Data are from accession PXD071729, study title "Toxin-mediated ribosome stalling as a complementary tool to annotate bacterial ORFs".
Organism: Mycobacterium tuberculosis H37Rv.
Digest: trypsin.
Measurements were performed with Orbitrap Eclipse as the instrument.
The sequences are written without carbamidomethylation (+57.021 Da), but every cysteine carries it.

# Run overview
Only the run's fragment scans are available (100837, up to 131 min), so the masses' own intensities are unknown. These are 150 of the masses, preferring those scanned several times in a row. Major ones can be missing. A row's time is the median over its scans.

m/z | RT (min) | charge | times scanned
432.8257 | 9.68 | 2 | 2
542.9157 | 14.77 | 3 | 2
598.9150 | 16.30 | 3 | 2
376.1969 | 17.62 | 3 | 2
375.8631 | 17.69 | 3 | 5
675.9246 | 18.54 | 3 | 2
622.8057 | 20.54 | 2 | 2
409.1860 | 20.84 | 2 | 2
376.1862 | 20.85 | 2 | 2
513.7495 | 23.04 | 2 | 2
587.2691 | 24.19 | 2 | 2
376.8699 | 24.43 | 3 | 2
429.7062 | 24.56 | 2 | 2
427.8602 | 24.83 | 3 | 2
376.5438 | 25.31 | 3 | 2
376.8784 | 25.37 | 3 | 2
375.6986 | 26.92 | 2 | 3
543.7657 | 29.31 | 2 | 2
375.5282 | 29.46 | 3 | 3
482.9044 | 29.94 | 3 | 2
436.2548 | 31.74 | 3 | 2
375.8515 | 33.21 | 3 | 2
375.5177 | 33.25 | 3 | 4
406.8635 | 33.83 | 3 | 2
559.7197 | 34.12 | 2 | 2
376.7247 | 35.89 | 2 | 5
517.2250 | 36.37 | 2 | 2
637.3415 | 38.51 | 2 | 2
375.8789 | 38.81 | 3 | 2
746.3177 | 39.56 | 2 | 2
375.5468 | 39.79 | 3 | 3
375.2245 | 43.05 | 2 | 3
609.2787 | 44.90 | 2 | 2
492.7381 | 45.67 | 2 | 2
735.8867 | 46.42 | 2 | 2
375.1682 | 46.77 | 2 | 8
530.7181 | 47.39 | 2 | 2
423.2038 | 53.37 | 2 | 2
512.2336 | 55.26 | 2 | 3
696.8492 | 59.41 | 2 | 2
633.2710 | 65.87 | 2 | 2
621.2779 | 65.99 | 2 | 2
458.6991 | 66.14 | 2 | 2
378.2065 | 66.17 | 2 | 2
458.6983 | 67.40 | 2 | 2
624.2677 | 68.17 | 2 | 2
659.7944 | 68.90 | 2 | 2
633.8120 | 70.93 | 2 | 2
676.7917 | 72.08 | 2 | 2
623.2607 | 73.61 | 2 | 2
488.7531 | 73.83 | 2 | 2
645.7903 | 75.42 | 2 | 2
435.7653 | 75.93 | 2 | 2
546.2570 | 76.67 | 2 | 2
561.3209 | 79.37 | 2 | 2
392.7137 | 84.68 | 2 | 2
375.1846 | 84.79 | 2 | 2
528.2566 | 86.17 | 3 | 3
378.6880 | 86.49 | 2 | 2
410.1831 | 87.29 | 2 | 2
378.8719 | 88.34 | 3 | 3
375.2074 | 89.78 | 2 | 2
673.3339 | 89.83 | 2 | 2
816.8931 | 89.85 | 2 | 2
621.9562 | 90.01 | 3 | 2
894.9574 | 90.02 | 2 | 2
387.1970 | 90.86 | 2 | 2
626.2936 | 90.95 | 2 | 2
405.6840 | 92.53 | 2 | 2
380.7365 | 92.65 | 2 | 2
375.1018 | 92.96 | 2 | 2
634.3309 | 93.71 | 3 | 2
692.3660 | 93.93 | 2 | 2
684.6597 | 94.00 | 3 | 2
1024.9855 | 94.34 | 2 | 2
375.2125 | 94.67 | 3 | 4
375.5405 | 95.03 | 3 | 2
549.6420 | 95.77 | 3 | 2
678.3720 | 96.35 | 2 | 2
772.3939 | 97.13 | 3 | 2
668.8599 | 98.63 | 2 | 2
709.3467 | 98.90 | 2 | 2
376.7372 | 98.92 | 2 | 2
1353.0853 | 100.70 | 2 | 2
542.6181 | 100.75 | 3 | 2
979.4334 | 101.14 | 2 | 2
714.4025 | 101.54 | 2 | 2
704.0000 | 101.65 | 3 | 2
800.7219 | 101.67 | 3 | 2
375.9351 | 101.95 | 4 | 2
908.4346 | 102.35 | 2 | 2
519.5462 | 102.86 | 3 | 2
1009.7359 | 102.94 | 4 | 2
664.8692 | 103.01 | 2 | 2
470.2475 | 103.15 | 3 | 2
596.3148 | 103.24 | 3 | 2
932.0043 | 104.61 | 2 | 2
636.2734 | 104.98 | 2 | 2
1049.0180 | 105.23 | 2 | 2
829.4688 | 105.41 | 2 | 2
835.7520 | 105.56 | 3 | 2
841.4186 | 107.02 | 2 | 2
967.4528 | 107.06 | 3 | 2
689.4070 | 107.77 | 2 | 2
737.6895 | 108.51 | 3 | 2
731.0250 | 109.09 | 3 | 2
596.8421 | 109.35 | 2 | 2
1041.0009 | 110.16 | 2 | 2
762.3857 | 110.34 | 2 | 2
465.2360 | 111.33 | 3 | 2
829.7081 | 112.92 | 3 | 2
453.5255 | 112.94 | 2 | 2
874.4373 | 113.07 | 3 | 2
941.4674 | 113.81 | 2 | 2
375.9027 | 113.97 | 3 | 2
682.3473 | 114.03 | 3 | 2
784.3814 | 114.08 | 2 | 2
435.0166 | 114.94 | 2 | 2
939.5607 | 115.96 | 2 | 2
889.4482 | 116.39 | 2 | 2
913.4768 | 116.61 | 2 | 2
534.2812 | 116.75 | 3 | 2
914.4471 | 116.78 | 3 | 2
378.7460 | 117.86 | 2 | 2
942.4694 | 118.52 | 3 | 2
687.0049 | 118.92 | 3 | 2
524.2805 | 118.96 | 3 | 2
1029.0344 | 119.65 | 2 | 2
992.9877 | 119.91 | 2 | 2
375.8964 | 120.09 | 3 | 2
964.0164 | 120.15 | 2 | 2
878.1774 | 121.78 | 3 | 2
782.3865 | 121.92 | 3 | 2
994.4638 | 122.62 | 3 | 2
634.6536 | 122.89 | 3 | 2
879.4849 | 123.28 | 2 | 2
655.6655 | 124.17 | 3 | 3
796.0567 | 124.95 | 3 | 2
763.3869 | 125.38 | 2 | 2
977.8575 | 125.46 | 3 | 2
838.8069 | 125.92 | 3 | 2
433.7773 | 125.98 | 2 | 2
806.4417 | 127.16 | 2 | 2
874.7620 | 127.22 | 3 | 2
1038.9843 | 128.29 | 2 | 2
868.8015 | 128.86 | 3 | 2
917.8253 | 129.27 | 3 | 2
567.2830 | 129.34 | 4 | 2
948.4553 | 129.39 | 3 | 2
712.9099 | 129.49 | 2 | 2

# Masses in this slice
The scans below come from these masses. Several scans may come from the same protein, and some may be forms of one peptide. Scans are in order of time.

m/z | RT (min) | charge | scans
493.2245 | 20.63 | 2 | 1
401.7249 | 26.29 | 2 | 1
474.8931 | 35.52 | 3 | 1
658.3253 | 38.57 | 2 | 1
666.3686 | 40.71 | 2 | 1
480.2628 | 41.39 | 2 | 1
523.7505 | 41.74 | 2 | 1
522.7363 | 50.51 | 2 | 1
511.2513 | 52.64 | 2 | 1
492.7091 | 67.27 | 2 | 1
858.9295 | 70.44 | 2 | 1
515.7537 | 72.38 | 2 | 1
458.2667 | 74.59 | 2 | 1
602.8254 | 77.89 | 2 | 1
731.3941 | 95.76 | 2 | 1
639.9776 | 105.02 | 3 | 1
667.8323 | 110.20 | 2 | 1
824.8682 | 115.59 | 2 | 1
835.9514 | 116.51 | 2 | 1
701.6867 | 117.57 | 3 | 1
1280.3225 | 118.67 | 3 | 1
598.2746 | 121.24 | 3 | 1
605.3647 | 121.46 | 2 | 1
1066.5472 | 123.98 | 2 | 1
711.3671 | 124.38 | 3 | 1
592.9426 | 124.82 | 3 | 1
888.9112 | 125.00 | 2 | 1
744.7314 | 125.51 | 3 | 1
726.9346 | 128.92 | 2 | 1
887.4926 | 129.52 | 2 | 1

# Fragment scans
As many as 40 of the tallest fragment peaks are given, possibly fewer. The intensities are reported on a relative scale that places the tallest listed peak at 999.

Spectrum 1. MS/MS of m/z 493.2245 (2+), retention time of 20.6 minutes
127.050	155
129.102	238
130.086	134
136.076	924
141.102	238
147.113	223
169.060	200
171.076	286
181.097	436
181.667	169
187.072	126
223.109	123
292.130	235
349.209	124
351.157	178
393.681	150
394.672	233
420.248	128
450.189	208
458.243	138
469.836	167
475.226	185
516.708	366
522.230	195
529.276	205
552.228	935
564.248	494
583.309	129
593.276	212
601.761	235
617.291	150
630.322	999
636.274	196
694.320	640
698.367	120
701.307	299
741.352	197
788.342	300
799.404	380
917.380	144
Matched peaks:
m/z 136.076: imm Y
m/z 292.130: b2
m/z 522.230: y4
m/z 529.276: y5-CH4SO
m/z 593.276: y5
m/z 630.322: y6-CH4SO
m/z 694.320: y6
Interpretation: YQTAAEM(+15.99)R
Posterior probability: 0.90
From: Serine/threonine-protein kinase PknB (pknB, P9WI81)

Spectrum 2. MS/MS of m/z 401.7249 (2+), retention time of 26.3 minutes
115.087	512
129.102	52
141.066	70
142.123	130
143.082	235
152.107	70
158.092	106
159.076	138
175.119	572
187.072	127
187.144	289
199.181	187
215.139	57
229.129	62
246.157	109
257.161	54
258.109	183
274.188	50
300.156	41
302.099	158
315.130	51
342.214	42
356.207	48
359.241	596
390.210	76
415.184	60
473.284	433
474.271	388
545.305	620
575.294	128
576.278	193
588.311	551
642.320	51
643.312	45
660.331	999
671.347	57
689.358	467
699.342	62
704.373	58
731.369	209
Matched peaks:
m/z 158.092: y1-NH3
m/z 175.119: y1
m/z 187.144: a2
m/z 215.139: b2
m/z 257.161: y2-NH3
m/z 274.188: y2
m/z 315.130: int DAQ
m/z 473.284: y4
m/z 588.311: y5
m/z 671.347: y6-H2O
m/z 689.358: y6
Interpretation: LTDAQVR
Posterior probability: 0.85
From: (2E,6E)-farnesyl diphosphate synthase (idsA2, O53507)
Another precursor seems to contribute: AADADLAR, charge 2, m/z 401.71; its peaks: b2 143.082, y2 246.157, b3 258.109, y3 359.241, y4 474.271, y5 545.305, y6 660.331, y7 731.369

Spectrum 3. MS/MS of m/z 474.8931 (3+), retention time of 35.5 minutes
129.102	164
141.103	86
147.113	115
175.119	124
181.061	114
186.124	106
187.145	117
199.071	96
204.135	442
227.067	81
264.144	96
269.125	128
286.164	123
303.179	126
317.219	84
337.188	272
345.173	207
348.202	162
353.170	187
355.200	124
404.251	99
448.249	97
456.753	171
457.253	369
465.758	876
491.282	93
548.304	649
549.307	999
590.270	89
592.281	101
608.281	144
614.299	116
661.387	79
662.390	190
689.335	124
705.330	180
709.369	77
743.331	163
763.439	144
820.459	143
Matched peaks:
m/z 175.119: y1
m/z 448.249: y4
m/z 549.307: y5
m/z 743.331: b6
Interpretation: LRNDEDMTSSVR
Posterior probability: 0.90
From: Conserved protein (Rv1593c, O06597)
Another precursor seems to contribute: QGTIGSSIGK, charge 2, m/z 474.26; its peaks: y1 147.113, y2 204.135, y3 317.219, y4 404.251, y5 491.282, y6 548.304, y7 661.387

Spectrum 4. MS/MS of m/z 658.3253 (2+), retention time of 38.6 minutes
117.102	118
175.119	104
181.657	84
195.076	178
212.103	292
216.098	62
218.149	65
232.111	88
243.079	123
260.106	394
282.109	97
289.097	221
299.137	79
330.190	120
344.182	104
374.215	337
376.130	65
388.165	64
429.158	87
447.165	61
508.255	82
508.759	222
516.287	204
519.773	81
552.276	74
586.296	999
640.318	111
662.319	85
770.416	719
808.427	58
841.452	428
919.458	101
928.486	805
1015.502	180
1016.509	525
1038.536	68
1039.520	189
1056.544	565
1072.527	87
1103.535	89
Matched peaks:
m/z 175.119: y1
m/z 216.098: int QS
m/z 232.111: a2
m/z 260.106: b2
m/z 289.097: int CQ
m/z 374.215: y3
m/z 376.130: int CQS
m/z 388.165: b3
m/z 447.165: int CQSA
m/z 519.773: y10-H2O++
m/z 586.296: y5
m/z 770.416: y7
m/z 841.452: y8
m/z 928.486: y9
m/z 1038.536: y10-H2O
m/z 1039.520: y10-NH3
m/z 1056.544: y10
Interpretation: VCQSALAPDAQR
Posterior probability: 0.99
From: (2E,6E)-farnesyl diphosphate synthase (idsA2, O53507)

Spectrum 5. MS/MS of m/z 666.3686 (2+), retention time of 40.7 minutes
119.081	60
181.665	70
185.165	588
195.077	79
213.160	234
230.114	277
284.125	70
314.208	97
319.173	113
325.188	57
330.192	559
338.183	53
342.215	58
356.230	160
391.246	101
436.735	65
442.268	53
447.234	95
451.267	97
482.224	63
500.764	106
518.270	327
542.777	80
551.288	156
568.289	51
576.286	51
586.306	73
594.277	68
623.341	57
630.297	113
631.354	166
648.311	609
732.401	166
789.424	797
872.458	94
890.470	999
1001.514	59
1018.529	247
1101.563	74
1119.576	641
Matched peaks:
m/z 185.165: a2
m/z 213.160: b2
m/z 230.114: int TQ
m/z 314.208: b3
m/z 319.173: y3
m/z 436.735: y9-H2O++
m/z 442.268: b4
m/z 447.234: y4
m/z 500.764: y10-H2O++
m/z 518.270: y5
m/z 551.288: y11-H2O++
m/z 631.354: y6
m/z 732.401: y7
m/z 789.424: y8
m/z 872.458: y9-H2O
m/z 890.470: y9
m/z 1018.529: y10
m/z 1101.563: y11-H2O
m/z 1119.576: y11
Interpretation: VITQTGTIAQSGR
Posterior probability: 0.99
From: Conserved protein (Rv1593c, O06597)

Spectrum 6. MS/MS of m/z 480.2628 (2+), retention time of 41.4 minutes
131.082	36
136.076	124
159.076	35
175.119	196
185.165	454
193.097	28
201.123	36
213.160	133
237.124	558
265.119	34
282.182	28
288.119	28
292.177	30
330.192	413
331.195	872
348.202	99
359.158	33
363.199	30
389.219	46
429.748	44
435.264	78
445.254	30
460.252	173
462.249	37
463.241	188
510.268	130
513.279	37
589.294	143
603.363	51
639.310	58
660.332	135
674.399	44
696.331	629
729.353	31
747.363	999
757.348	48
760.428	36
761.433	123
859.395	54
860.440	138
Matched peaks:
m/z 175.119: y1
m/z 185.165: a2
m/z 213.160: b2
m/z 282.182: b3-H2O
m/z 288.119: int SAE
m/z 359.158: int SAEA
m/z 389.219: y3
m/z 460.252: y4
m/z 589.294: y5
m/z 660.332: y6
m/z 729.353: y7-H2O
m/z 747.363: y7
m/z 860.440: y8
Interpretation: VLSAEAVDR
Posterior probability: 0.99
From: NAD kinase (ppnK, P9WHV7)
Another precursor seems to contribute: TYGEFSTR, charge 2, m/z 480.73; its peaks: b2 265.119, y3 363.199, y4 510.268, y5 639.310, y6 696.331, y7 859.395

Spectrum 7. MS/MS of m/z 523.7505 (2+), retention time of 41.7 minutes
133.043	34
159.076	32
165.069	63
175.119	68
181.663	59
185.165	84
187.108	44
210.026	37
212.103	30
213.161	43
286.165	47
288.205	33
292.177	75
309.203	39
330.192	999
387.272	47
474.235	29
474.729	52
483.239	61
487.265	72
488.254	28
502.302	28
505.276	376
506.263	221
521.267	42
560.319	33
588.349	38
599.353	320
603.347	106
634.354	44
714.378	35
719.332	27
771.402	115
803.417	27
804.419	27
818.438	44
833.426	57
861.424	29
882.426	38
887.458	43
Matched peaks:
m/z 175.119: y1
m/z 212.103: b2-CH4SO
m/z 288.205: y2
m/z 387.272: y3
m/z 502.302: y4
m/z 599.353: y5
m/z 714.378: y6
m/z 771.402: y7
m/z 882.426: y8-NH3
Interpretation: M(+15.99)QGDPDVLR
Posterior probability: 0.99
From: Bacterioferritin BfrA (bfr, P9WPQ9)

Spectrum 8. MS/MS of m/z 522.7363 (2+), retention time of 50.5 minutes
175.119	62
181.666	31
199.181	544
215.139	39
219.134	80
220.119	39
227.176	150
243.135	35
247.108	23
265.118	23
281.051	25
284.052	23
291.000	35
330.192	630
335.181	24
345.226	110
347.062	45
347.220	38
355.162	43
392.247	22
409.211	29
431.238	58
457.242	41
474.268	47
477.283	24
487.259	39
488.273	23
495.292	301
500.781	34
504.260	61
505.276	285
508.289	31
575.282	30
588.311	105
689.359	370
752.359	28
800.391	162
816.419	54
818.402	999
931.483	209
Matched peaks:
m/z 175.119: y1
m/z 265.118: a2
m/z 508.289: y4
m/z 752.359: y6
Interpretation: EYDEFVSR
Posterior probability: 0.90
From: Putative malate oxidoreductase [NAD] (mez, P9WK25)

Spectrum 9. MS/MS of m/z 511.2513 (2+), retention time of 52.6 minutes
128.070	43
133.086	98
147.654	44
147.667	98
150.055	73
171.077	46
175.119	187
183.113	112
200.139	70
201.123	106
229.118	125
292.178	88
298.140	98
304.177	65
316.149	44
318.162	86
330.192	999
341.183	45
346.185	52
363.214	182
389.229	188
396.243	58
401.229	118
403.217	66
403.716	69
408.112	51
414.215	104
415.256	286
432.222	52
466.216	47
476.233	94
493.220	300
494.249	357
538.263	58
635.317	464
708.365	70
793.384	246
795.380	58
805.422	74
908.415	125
Matched peaks:
m/z 175.119: y1
m/z 201.123: a2
m/z 229.118: b2
m/z 298.140: b3-H2O
m/z 316.149: b3
m/z 318.162: y5++
m/z 538.263: y4
m/z 635.317: y5
m/z 793.384: y7
m/z 908.415: y8
Interpretation: LDSAPFTDR
Posterior probability: 0.99
From: NAD kinase (ppnK, P9WHV7)

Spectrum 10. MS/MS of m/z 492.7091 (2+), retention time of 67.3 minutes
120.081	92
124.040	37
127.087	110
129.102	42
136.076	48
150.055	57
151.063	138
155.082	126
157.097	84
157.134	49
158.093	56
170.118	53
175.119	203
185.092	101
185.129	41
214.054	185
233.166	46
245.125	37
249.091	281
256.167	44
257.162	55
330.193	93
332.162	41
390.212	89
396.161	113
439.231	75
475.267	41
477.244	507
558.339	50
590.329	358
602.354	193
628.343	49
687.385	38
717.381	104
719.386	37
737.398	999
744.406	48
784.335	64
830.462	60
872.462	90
Matched peaks:
m/z 120.081: imm F
m/z 158.093: y1-NH3
m/z 175.119: y1
m/z 784.335: y6
Interpretation: AESFDEMR
Posterior probability: 0.90
From: Bacterioferritin BfrA (bfr, P9WPQ9)
Another precursor seems to contribute: TM(+15.99)FISGASR, charge 2, m/z 493.24; its peaks: b2 249.091, y4 390.212, b3 396.161, y5 477.244, y6 590.329, y7 737.398

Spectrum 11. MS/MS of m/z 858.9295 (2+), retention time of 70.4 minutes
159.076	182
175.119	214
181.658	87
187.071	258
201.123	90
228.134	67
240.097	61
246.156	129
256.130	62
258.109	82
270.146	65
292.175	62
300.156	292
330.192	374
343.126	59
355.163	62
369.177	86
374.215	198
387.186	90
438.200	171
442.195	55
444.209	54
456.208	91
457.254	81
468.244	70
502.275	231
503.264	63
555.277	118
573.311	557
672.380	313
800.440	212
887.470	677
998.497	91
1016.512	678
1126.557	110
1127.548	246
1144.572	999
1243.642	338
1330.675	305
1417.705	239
Matched peaks: none made
Interpretation: none found

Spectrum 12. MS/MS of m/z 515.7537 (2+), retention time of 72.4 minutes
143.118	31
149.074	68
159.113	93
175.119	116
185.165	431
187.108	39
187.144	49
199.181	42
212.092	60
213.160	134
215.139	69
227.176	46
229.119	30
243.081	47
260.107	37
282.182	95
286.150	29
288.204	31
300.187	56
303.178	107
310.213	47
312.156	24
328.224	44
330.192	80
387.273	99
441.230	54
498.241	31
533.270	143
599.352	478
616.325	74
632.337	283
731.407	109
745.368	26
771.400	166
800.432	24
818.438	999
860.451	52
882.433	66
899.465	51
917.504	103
Against scan 7, the neutral mass is about 15.99 Da lighter. Recurring here: that scan's y1, y2, y3, y5 and y7.
Matched peaks:
m/z 175.119: y1
m/z 243.081: b2-NH3
m/z 260.107: b2
m/z 288.204: y2
m/z 312.156: int PDV
m/z 387.273: y3
m/z 441.230: y8-H2O++
m/z 599.352: y5
m/z 771.400: y7
m/z 882.433: y8-NH3
m/z 899.465: y8
Interpretation: MQGDPDVLR
Posterior probability: 0.99
From: Bacterioferritin BfrA (bfr, P9WPQ9)
Another precursor seems to contribute: IVSVVTEQR, charge 2, m/z 515.80; its peaks: b2 213.160, y2 303.178, y4 533.270, y5 632.337, y6 731.407, y7 818.438, y8 917.504

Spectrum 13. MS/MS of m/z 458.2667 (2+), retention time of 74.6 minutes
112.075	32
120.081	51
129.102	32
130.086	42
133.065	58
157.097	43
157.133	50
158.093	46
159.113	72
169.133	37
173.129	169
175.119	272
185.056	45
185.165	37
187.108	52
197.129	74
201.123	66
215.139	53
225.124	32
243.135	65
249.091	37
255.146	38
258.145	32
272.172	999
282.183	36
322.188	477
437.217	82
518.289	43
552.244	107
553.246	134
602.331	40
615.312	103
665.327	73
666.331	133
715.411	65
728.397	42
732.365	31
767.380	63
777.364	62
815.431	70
Matched peaks:
m/z 158.093: y1-NH3
m/z 173.129: a2
m/z 175.119: y1
m/z 201.123: b2
m/z 602.331: y6
m/z 715.411: y7
Interpretation: TVIEAVGAR
Posterior probability: 0.90
From: (2E,6E)-farnesyl diphosphate synthase (idsA2, O53507)

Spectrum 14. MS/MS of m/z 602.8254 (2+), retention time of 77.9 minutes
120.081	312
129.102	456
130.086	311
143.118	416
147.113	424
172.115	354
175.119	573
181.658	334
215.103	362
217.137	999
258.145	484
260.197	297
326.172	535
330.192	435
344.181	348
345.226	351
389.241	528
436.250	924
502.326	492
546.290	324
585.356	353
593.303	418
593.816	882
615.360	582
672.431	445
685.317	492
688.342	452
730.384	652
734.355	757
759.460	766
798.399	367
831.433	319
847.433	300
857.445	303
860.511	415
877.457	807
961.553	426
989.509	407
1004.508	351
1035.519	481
Matched peaks:
m/z 129.102: y1-H2O
m/z 130.086: y1-NH3
m/z 147.113: y1
m/z 258.145: y2-H2O
m/z 389.241: y3
m/z 502.326: y4
m/z 593.816: parent-H2O++
m/z 672.431: y6
m/z 685.317: b7-H2O
m/z 759.460: y7
m/z 798.399: b8-H2O
m/z 860.511: y8
m/z 961.553: y9
Interpretation: QDTTSAVLLEK
Posterior probability: 0.99
From: Bacterioferritin BfrA (bfr, P9WPQ9)

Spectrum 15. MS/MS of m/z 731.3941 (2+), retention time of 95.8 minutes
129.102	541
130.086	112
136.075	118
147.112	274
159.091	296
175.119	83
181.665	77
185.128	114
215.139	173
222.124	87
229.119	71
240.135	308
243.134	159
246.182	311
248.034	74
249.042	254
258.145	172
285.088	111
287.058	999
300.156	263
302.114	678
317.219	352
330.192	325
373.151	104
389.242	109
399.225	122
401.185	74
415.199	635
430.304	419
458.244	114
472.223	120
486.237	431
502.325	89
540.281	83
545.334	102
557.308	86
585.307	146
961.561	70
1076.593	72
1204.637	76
Against scan 14, this peptide measures about 257.14 Da heavier. The peaks in common include that scan's y1, y3, y4 and y9.
Matched peaks:
m/z 129.102: y1-H2O
m/z 130.086: y1-NH3
m/z 147.112: y1
m/z 240.135: b2-H2O
m/z 258.145: b2
m/z 389.242: y3
m/z 472.223: b9-NH3++
m/z 502.325: y4
m/z 585.307: b11-NH3++
m/z 961.561: y9
m/z 1076.593: y10
m/z 1204.637: y11
Interpretation: EKQDTTSAVLLEK
Posterior probability: 0.99
From: Bacterioferritin BfrA (bfr, P9WPQ9)

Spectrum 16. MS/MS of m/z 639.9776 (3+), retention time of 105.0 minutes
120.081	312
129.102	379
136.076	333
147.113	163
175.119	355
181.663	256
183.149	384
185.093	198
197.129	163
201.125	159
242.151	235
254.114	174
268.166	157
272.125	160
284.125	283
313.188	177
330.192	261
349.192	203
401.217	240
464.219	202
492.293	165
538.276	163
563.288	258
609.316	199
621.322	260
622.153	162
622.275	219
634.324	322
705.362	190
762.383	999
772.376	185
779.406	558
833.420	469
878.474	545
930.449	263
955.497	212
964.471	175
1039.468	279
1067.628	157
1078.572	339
Matched peaks: none made
Interpretation: unassigned
Some peaks fit a peptide that may have been co-isolated: AGLAAADTGLNMAGAAVDMAK, charge 3, m/z 640.32; its peaks: y1 147.113, b3 242.151, b4 313.188, y3 349.192, y4 464.219, y5 563.288, y6 634.324, y7 705.362, y8 762.383, y9 833.420

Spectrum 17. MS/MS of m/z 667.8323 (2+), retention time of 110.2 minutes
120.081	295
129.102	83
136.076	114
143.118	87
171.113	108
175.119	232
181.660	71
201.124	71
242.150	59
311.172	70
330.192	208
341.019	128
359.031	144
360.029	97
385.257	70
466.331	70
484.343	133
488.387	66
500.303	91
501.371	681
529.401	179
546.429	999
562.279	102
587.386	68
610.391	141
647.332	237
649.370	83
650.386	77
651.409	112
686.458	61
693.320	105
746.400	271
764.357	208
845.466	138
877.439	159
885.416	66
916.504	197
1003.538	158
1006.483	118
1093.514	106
Matched peaks:
m/z 175.119: y1
m/z 242.150: b3
m/z 311.172: b4-H2O
m/z 562.279: y5
m/z 693.320: y6
m/z 764.357: y7
m/z 877.439: y8
m/z 1006.483: y9
m/z 1093.514: y10
Interpretation: AGLSELAMMAANR
Posterior probability: 0.99
From: (2E,6E)-farnesyl diphosphate synthase (idsA2, O53507)

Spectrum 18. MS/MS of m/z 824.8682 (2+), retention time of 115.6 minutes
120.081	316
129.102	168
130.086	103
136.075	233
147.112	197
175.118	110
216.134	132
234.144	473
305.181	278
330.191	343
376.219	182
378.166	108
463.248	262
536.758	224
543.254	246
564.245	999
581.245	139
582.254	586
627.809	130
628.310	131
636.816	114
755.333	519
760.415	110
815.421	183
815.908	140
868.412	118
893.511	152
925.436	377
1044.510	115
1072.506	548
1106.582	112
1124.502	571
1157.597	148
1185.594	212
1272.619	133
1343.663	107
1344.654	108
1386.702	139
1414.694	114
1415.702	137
Matched peaks:
m/z 120.081: imm F
m/z 136.075: imm Y
m/z 175.118: y1
m/z 378.166: b3
m/z 1124.502: y10
Interpretation: VDYFPMSEYLGDGR
Posterior probability: 0.60
From: Uncharacterized protein Rv2000 (Rv2000, P9WLN7), if the peptide is right
Another precursor seems to contribute: AERGEPDLGFISAASK, charge 2, m/z 824.42; its peaks: y1 147.112, y2 234.144, y3 305.181, y4 376.219, y5 463.248, b5 543.254, b7 755.333, b8 868.412, y9 893.511, b9 925.436, b10 1072.506, b11 1185.594, b12 1272.619, b13 1343.663, b14 1414.694

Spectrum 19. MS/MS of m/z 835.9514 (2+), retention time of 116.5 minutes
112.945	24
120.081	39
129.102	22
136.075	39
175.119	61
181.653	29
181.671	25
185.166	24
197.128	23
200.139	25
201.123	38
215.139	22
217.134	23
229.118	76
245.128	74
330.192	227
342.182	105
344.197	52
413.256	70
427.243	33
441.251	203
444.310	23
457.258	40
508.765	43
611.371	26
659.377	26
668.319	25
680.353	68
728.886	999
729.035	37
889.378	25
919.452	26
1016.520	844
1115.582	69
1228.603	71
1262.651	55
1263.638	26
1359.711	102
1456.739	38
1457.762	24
Matched peaks:
m/z 120.081: imm F
m/z 175.119: y1
m/z 197.128: b2-H2O
m/z 215.139: b2
m/z 217.134: int PF-CO
m/z 245.128: int PF
m/z 342.182: int PPF
m/z 344.197: int PFV
m/z 413.256: y4-NH3
m/z 441.251: int PPFV
m/z 508.765: y10++
m/z 680.353: y13++
m/z 728.886: y14++
m/z 919.452: y9
m/z 1016.520: y10
m/z 1115.582: y11
m/z 1262.651: y12
m/z 1359.711: y13
m/z 1456.739: y14
Interpretation: LTPPFVPGMETAGVVR
Posterior probability: 0.90
From: Possible quinone oxidoreductase (NADPH:quinone oxidoreductase) (Zeta-crystallin) (Rv0149, P96826)

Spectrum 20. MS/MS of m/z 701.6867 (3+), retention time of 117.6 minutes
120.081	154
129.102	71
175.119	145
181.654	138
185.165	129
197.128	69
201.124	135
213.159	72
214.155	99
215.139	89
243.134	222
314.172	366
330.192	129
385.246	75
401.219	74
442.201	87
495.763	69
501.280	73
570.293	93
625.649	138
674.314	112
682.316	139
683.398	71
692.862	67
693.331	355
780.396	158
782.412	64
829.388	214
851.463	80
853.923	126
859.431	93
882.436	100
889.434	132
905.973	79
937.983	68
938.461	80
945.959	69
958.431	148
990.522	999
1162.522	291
Matched peaks:
m/z 120.081: imm F
m/z 129.102: y1-H2O
m/z 185.165: a2
m/z 213.159: b2
m/z 570.293: y5
m/z 882.436: y8
m/z 945.959: y17++
Interpretation: IVLFSDGKETMPTNPDNPK
Posterior probability: 0.60
Close rivals: EVPAGGM(+15.99)MVNHLAFQVSTAK (0.05)
Another sequence also explains some of the peaks.
From: UPF0353 protein Rv1481 (Rv1481, P9WFJ7), if the peptide is right
Another precursor seems to contribute: QLGFEFGTFSDR, charge 2, m/z 702.33; its peaks: y1 175.119, y6 682.316, y7 829.388, y8 958.431, y10 1162.522

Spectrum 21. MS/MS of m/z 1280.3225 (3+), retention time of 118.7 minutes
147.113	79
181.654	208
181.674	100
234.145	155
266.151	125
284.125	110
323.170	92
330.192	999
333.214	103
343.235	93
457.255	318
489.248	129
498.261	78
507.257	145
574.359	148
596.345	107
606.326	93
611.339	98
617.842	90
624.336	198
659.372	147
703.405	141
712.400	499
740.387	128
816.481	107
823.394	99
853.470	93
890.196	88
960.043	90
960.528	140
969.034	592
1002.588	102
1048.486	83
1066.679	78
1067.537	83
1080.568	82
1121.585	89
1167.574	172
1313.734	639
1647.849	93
Matched peaks:
m/z 147.113: y1
m/z 234.145: y2
m/z 266.151: int PPA
m/z 323.170: int PPAG
m/z 333.214: y3
m/z 574.359: y5
m/z 611.339: int PVDSVI
m/z 703.405: y6
m/z 816.481: y7
m/z 960.043: y19-H2O++
m/z 960.528: y19-NH3++
m/z 969.034: y19++
m/z 1002.588: y9
m/z 1313.734: y12
Interpretation: FSQASVDSPRPAGEVTGTNPPAGTTVPVDSVIELQVSK selected as M+1
Posterior probability: 0.85
From: Serine/threonine-protein kinase PknB (pknB, P9WI81)

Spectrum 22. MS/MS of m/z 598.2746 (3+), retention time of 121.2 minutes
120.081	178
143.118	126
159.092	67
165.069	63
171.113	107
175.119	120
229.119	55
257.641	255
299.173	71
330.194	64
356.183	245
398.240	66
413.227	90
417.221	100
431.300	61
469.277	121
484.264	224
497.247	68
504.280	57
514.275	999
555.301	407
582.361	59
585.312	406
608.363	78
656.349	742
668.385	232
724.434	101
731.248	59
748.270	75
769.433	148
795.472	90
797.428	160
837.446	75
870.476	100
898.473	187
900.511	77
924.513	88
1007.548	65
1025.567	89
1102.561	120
Matched peaks:
m/z 120.081: imm F
m/z 159.092: imm W
m/z 175.119: y1
m/z 413.227: y3
m/z 484.264: y4
m/z 514.275: y9-H2O++
m/z 555.301: y5
m/z 668.385: y6
m/z 731.248: b6-NH3
m/z 748.270: b6
m/z 797.428: y7
m/z 898.473: y8
m/z 1102.561: y10
Interpretation: M(+15.99)QDNWGFTELAAHTR
Posterior probability: 0.99
From: Bacterioferritin BfrA (bfr, P9WPQ9)
Another precursor seems to contribute: AVLNAIAAAETLAAPGANR, charge 3, m/z 598.67; its peaks: b2 171.113, b4 398.240, y4 417.221, b5 469.277, b6 582.361, y6 585.312, y7 656.349, b8 724.434, y8 769.433, b9 795.472, y9 870.476, b10 924.513, b11 1025.567

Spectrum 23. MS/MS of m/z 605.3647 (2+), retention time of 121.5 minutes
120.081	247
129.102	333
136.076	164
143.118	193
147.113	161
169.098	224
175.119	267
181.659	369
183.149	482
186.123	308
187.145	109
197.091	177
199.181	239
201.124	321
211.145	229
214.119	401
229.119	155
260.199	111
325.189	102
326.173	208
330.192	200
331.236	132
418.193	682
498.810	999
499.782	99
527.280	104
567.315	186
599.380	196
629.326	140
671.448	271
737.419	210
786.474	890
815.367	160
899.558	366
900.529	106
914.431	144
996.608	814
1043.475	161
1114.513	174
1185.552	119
Matched peaks:
m/z 129.102: y1-H2O
m/z 147.113: y1
m/z 183.149: int PL-CO
m/z 186.123: a2
m/z 197.091: b2-NH3
m/z 201.124: int LD-CO
m/z 211.145: int PL
m/z 214.119: b2
m/z 229.119: int LD
m/z 260.199: y2
m/z 325.189: int NPL
m/z 326.173: int PLD
m/z 331.236: y3
m/z 498.810: y10++
m/z 567.315: int PLDGAL
m/z 671.448: y7
m/z 786.474: y8
m/z 899.558: y9
m/z 996.608: y10
Interpretation: VNPLDGALVALK
Posterior probability: 0.99
From: 4,5:9,10-diseco-3-hydroxy-5,9,17-trioxoandrosta-1(10),2-diene-4-oate hydrolase (hsaD, P9WNH5)
Another precursor seems to contribute: ILGAFEAAEVSTDHAER, charge 3, m/z 605.97; its peaks: y1 175.119, y7 815.367, y8 914.431, y9 1043.475, y10 1114.513, y11 1185.552

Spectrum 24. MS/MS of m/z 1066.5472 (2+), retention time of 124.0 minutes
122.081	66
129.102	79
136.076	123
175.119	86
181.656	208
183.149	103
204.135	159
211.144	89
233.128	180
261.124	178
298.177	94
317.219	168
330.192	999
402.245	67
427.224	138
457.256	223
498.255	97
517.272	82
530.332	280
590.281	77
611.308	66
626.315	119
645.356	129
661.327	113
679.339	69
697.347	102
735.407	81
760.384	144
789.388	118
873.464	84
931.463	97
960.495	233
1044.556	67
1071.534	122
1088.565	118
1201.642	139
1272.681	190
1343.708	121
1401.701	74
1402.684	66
Matched peaks:
m/z 129.102: y1-H2O
m/z 136.076: imm Y
m/z 183.149: int PL-CO
m/z 204.135: y2
m/z 211.144: int PL
m/z 233.128: a2
m/z 261.124: b2
m/z 298.177: int PLS
m/z 317.219: y3
m/z 498.255: int PLSEA
m/z 530.332: y6
m/z 590.281: b5
m/z 626.315: int PLSEAQ
m/z 645.356: y7
m/z 661.327: b6
m/z 760.384: y8
m/z 789.388: b7
m/z 873.464: y9
m/z 931.463: b9
m/z 960.495: y10
m/z 1044.556: b10
m/z 1071.534: y11-NH3
m/z 1088.565: y11
m/z 1201.642: y12
m/z 1272.681: y13
m/z 1343.708: y14
Interpretation: YPLSEAQAALQSLDDGGVLGK
Posterior probability: 0.99
From: Possible quinone oxidoreductase (NADPH:quinone oxidoreductase) (Zeta-crystallin) (Rv0149, P96826)

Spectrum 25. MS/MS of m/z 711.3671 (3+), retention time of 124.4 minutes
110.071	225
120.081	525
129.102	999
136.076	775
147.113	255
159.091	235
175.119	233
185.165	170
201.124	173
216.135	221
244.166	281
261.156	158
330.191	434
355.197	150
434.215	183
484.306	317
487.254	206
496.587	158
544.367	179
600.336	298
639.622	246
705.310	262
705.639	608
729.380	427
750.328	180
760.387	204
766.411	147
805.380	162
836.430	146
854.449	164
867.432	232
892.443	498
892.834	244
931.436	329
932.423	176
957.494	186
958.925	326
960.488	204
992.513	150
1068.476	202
Matched peaks:
m/z 129.102: y1-H2O
m/z 136.076: imm Y
m/z 147.113: y1
m/z 760.387: y8
m/z 836.430: y17++
m/z 931.436: b9
m/z 960.488: y10
Interpretation: YPLSEAQAALQSLDDGGVLGK
Posterior probability: 0.90
From: Possible quinone oxidoreductase (NADPH:quinone oxidoreductase) (Zeta-crystallin) (Rv0149, P96826)

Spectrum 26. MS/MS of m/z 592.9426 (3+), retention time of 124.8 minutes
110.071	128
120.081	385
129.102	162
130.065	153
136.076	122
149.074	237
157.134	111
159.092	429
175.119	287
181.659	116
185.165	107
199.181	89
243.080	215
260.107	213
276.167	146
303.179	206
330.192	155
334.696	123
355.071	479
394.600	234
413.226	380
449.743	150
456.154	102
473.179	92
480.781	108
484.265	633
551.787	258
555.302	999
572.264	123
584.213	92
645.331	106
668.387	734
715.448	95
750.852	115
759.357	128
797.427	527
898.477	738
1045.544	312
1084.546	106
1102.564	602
Against scan 22, this peptide measures about 16.00 Da lighter. The peaks in common include that scan's y1, y3, y4, y5, y6, y7, y8 and y10.
Matched peaks:
m/z 110.071: imm H
m/z 120.081: imm F
m/z 159.092: imm W
m/z 175.119: y1
m/z 243.080: b2-NH3
m/z 260.107: b2
m/z 276.167: y2
m/z 334.696: y6++
m/z 413.226: y3
m/z 449.743: y8++
m/z 473.179: int DNWG
m/z 484.265: y4
m/z 551.787: y10++
m/z 555.302: y5
m/z 668.387: y6
m/z 750.852: y13-NH3++
m/z 759.357: y13++
m/z 797.427: y7
m/z 898.477: y8
m/z 1045.544: y9
m/z 1084.546: y10-H2O
m/z 1102.564: y10
Interpretation: MQDNWGFTELAAHTR
Posterior probability: 0.99
From: Bacterioferritin BfrA (bfr, P9WPQ9)

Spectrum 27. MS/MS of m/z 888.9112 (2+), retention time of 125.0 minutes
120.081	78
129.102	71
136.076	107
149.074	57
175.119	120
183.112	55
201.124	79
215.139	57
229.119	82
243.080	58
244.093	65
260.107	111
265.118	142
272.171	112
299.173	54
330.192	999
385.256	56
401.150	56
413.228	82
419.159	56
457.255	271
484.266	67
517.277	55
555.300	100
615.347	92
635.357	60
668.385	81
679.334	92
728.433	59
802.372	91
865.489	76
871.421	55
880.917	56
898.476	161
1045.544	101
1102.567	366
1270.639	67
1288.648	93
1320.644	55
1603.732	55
Same neutral mass as scan 26, in a different charge state and at about the same time. Recurring here: that scan's y1, y3, y4, y5, y6, y8, y9 and y10.
Matched peaks:
m/z 120.081: imm F
m/z 175.119: y1
m/z 243.080: b2-NH3
m/z 260.107: b2
m/z 413.228: y3
m/z 484.266: y4
m/z 555.300: y5
m/z 668.385: y6
m/z 898.476: y8
m/z 1045.544: y9
m/z 1102.567: y10
m/z 1270.639: y11-H2O
m/z 1288.648: y11
Interpretation: MQDNWGFTELAAHTR
Posterior probability: 0.99
From: Bacterioferritin BfrA (bfr, P9WPQ9)

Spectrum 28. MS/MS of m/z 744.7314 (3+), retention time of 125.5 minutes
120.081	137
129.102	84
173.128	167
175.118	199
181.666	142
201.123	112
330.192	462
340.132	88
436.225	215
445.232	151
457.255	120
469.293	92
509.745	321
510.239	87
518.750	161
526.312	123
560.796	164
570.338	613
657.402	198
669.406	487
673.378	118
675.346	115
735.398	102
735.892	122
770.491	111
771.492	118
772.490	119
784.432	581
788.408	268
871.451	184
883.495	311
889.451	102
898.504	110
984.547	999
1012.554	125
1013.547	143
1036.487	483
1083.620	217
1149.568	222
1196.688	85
Matched peaks:
m/z 120.081: b2-NH3++
m/z 173.128: int VT-CO
m/z 175.118: y1
m/z 201.123: int VT
m/z 436.225: b9-H2O++
m/z 445.232: b9++
m/z 469.293: b5
m/z 509.745: b10-H2O++
m/z 510.239: b10-NH3++
m/z 518.750: b10++
m/z 526.312: b6
m/z 570.338: y6
m/z 669.406: y7
m/z 673.378: b7
m/z 675.346: b13++
m/z 784.432: y8
m/z 788.408: b8
m/z 871.451: b9-H2O
m/z 883.495: y9
m/z 889.451: b9
m/z 984.547: y10
m/z 1036.487: b10
m/z 1083.620: y11
m/z 1149.568: b11
m/z 1196.688: y12
Interpretation: RVAAAGFDTM(+15.99)LVTVDVPVAGAR
Posterior probability: 0.99
From: Putative L-lactate dehydrogenase (lldD, P9WND5)

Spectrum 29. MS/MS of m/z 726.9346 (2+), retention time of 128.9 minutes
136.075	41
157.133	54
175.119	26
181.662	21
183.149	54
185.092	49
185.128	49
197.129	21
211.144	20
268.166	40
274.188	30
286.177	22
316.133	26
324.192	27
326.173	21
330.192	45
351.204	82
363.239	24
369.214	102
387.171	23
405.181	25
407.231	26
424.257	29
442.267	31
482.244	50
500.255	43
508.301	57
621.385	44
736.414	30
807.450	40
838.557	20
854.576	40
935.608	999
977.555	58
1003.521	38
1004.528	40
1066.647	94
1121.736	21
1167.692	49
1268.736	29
Matched peaks:
m/z 157.133: a2
m/z 175.119: y1
m/z 183.149: int PI-CO
m/z 185.128: b2
m/z 197.129: int PV
m/z 211.144: int PI
m/z 268.166: b3-H2O
m/z 274.188: y2
m/z 286.177: b3
m/z 363.239: y7++
m/z 369.214: b4-H2O
m/z 500.255: b5-H2O
m/z 807.450: b8-H2O
m/z 838.557: y8
m/z 935.608: y9
m/z 1066.647: y10
m/z 1167.692: y11
m/z 1268.736: y12
Interpretation: ALTTMPIPVIAAVR
Posterior probability: 0.99
From: Probable enoyl-CoA hydratase EchA18 (Enoyl hydrase) (Unsaturated acyl-CoA hydratase) (Crotonase) (echA18, O50402)

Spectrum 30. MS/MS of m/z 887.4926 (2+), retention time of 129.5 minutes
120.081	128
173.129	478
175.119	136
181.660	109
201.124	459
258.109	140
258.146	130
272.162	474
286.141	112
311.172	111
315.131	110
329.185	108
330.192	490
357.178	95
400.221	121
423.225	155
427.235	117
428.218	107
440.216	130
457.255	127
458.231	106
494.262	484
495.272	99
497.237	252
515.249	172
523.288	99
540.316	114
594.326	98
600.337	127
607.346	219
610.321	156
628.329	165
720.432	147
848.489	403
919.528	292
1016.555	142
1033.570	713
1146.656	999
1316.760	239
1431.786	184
Matched peaks:
m/z 120.081: imm F
m/z 173.129: a2
m/z 201.124: b2
m/z 258.109: int AAD
m/z 258.146: y2-H2O
m/z 272.162: b3
m/z 286.141: int DGI
m/z 315.131: int AADG
m/z 357.178: int ADGI
m/z 423.225: y3
m/z 440.216: b5-H2O
m/z 494.262: y4
m/z 497.237: b6-H2O
m/z 515.249: b6
m/z 600.337: a7
m/z 607.346: y5
m/z 610.321: b7-H2O
m/z 628.329: b7
m/z 720.432: y6
m/z 848.489: y8
m/z 919.528: y9
m/z 1033.570: y10
m/z 1146.656: y11
m/z 1316.760: y13
m/z 1431.786: y14
Interpretation: SLAADGIINAGALIAFEK
Posterior probability: 0.99
From: FHA domain-containing protein (Rv3863, P96214)

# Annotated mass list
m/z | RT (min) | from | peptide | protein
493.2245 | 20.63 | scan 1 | YQTAAEM(+15.99)R | pknB
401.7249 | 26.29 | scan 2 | LTDAQVR | idsA2
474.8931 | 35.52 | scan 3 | LRNDEDMTSSVR | Conserved protein (O06597)
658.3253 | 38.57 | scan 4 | VCQSALAPDAQR | idsA2
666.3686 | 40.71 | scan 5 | VITQTGTIAQSGR | Conserved protein (O06597)
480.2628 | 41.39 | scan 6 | VLSAEAVDR | ppnK
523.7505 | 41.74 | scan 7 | M(+15.99)QGDPDVLR | bfr
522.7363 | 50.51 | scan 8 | EYDEFVSR | mez
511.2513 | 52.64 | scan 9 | LDSAPFTDR | ppnK
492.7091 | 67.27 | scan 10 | AESFDEMR | bfr
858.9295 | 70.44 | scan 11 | no label | -
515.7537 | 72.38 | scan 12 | MQGDPDVLR | bfr
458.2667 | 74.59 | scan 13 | TVIEAVGAR | idsA2
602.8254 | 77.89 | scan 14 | QDTTSAVLLEK | bfr
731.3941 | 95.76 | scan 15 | EKQDTTSAVLLEK | bfr
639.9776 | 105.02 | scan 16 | no label | -
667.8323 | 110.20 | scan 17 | AGLSELAMMAANR | idsA2
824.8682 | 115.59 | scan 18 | VDYFPMSEYLGDGR (uncertain) | Rv2000, if the peptide is right
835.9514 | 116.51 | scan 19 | LTPPFVPGMETAGVVR | Possible quinone oxidoreductase (NADPH:quinone oxidoreductase) (Zeta-crystallin) (P96826)
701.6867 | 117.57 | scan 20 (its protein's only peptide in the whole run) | IVLFSDGKETMPTNPDNPK (uncertain) | Rv1481, if the peptide is right (rests on one peptide)
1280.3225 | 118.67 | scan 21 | FSQASVDSPRPAGEVTGTNPPAGTTVPVDSVIELQVSK selected as M+1 | pknB
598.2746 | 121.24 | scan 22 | M(+15.99)QDNWGFTELAAHTR | bfr
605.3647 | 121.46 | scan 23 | VNPLDGALVALK | hsaD
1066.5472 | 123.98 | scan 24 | YPLSEAQAALQSLDDGGVLGK | Possible quinone oxidoreductase (NADPH:quinone oxidoreductase) (Zeta-crystallin) (P96826)
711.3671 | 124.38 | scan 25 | YPLSEAQAALQSLDDGGVLGK | Possible quinone oxidoreductase (NADPH:quinone oxidoreductase) (Zeta-crystallin) (P96826)
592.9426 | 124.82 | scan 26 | MQDNWGFTELAAHTR | bfr
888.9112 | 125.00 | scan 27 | MQDNWGFTELAAHTR | bfr
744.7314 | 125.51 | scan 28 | RVAAAGFDTM(+15.99)LVTVDVPVAGAR | lldD
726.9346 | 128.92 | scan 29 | ALTTMPIPVIAAVR | echA18
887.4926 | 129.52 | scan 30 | SLAADGIINAGALIAFEK | FHA domain-containing protein (P96214)

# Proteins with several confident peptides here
- Scans 1 and 21: 2 peptides of Serine/threonine-protein kinase PknB (pknB, P9WI81). These scans cover residues 263-270 and 520-557 of its 626 residues.
- Scans 2, 4, 13 and 17: 4 peptides of (2E,6E)-farnesyl diphosphate synthase (idsA2, O53507). These scans cover residues 142-153, 291-297, 301-309 and 338-350 of its 352 residues.
- Scans 3 and 5: 2 peptides of Conserved protein (Rv1593c, O06597). These scans cover residues 54-65 and 193-205 of its 236 residues.
- Scans 6 and 9: 2 peptides of NAD kinase (ppnK, P9WHV7). These scans cover residues 38-46 and 284-292 of its 307 residues.
- Scans 7, 10, 12, 14, 15, 22, 26 and 27: 5 peptides of Bacterioferritin BfrA (bfr, P9WPQ9). These scans cover residues 1-9, 31-53 and 110-122 of its 159 residues.
- Scans 19, 24 and 25: 2 peptides of Possible quinone oxidoreductase (NADPH:quinone oxidoreductase) (Zeta-crystallin) (Rv0149, P96826). These scans cover residues 55-70 and 297-317 of its 322 residues.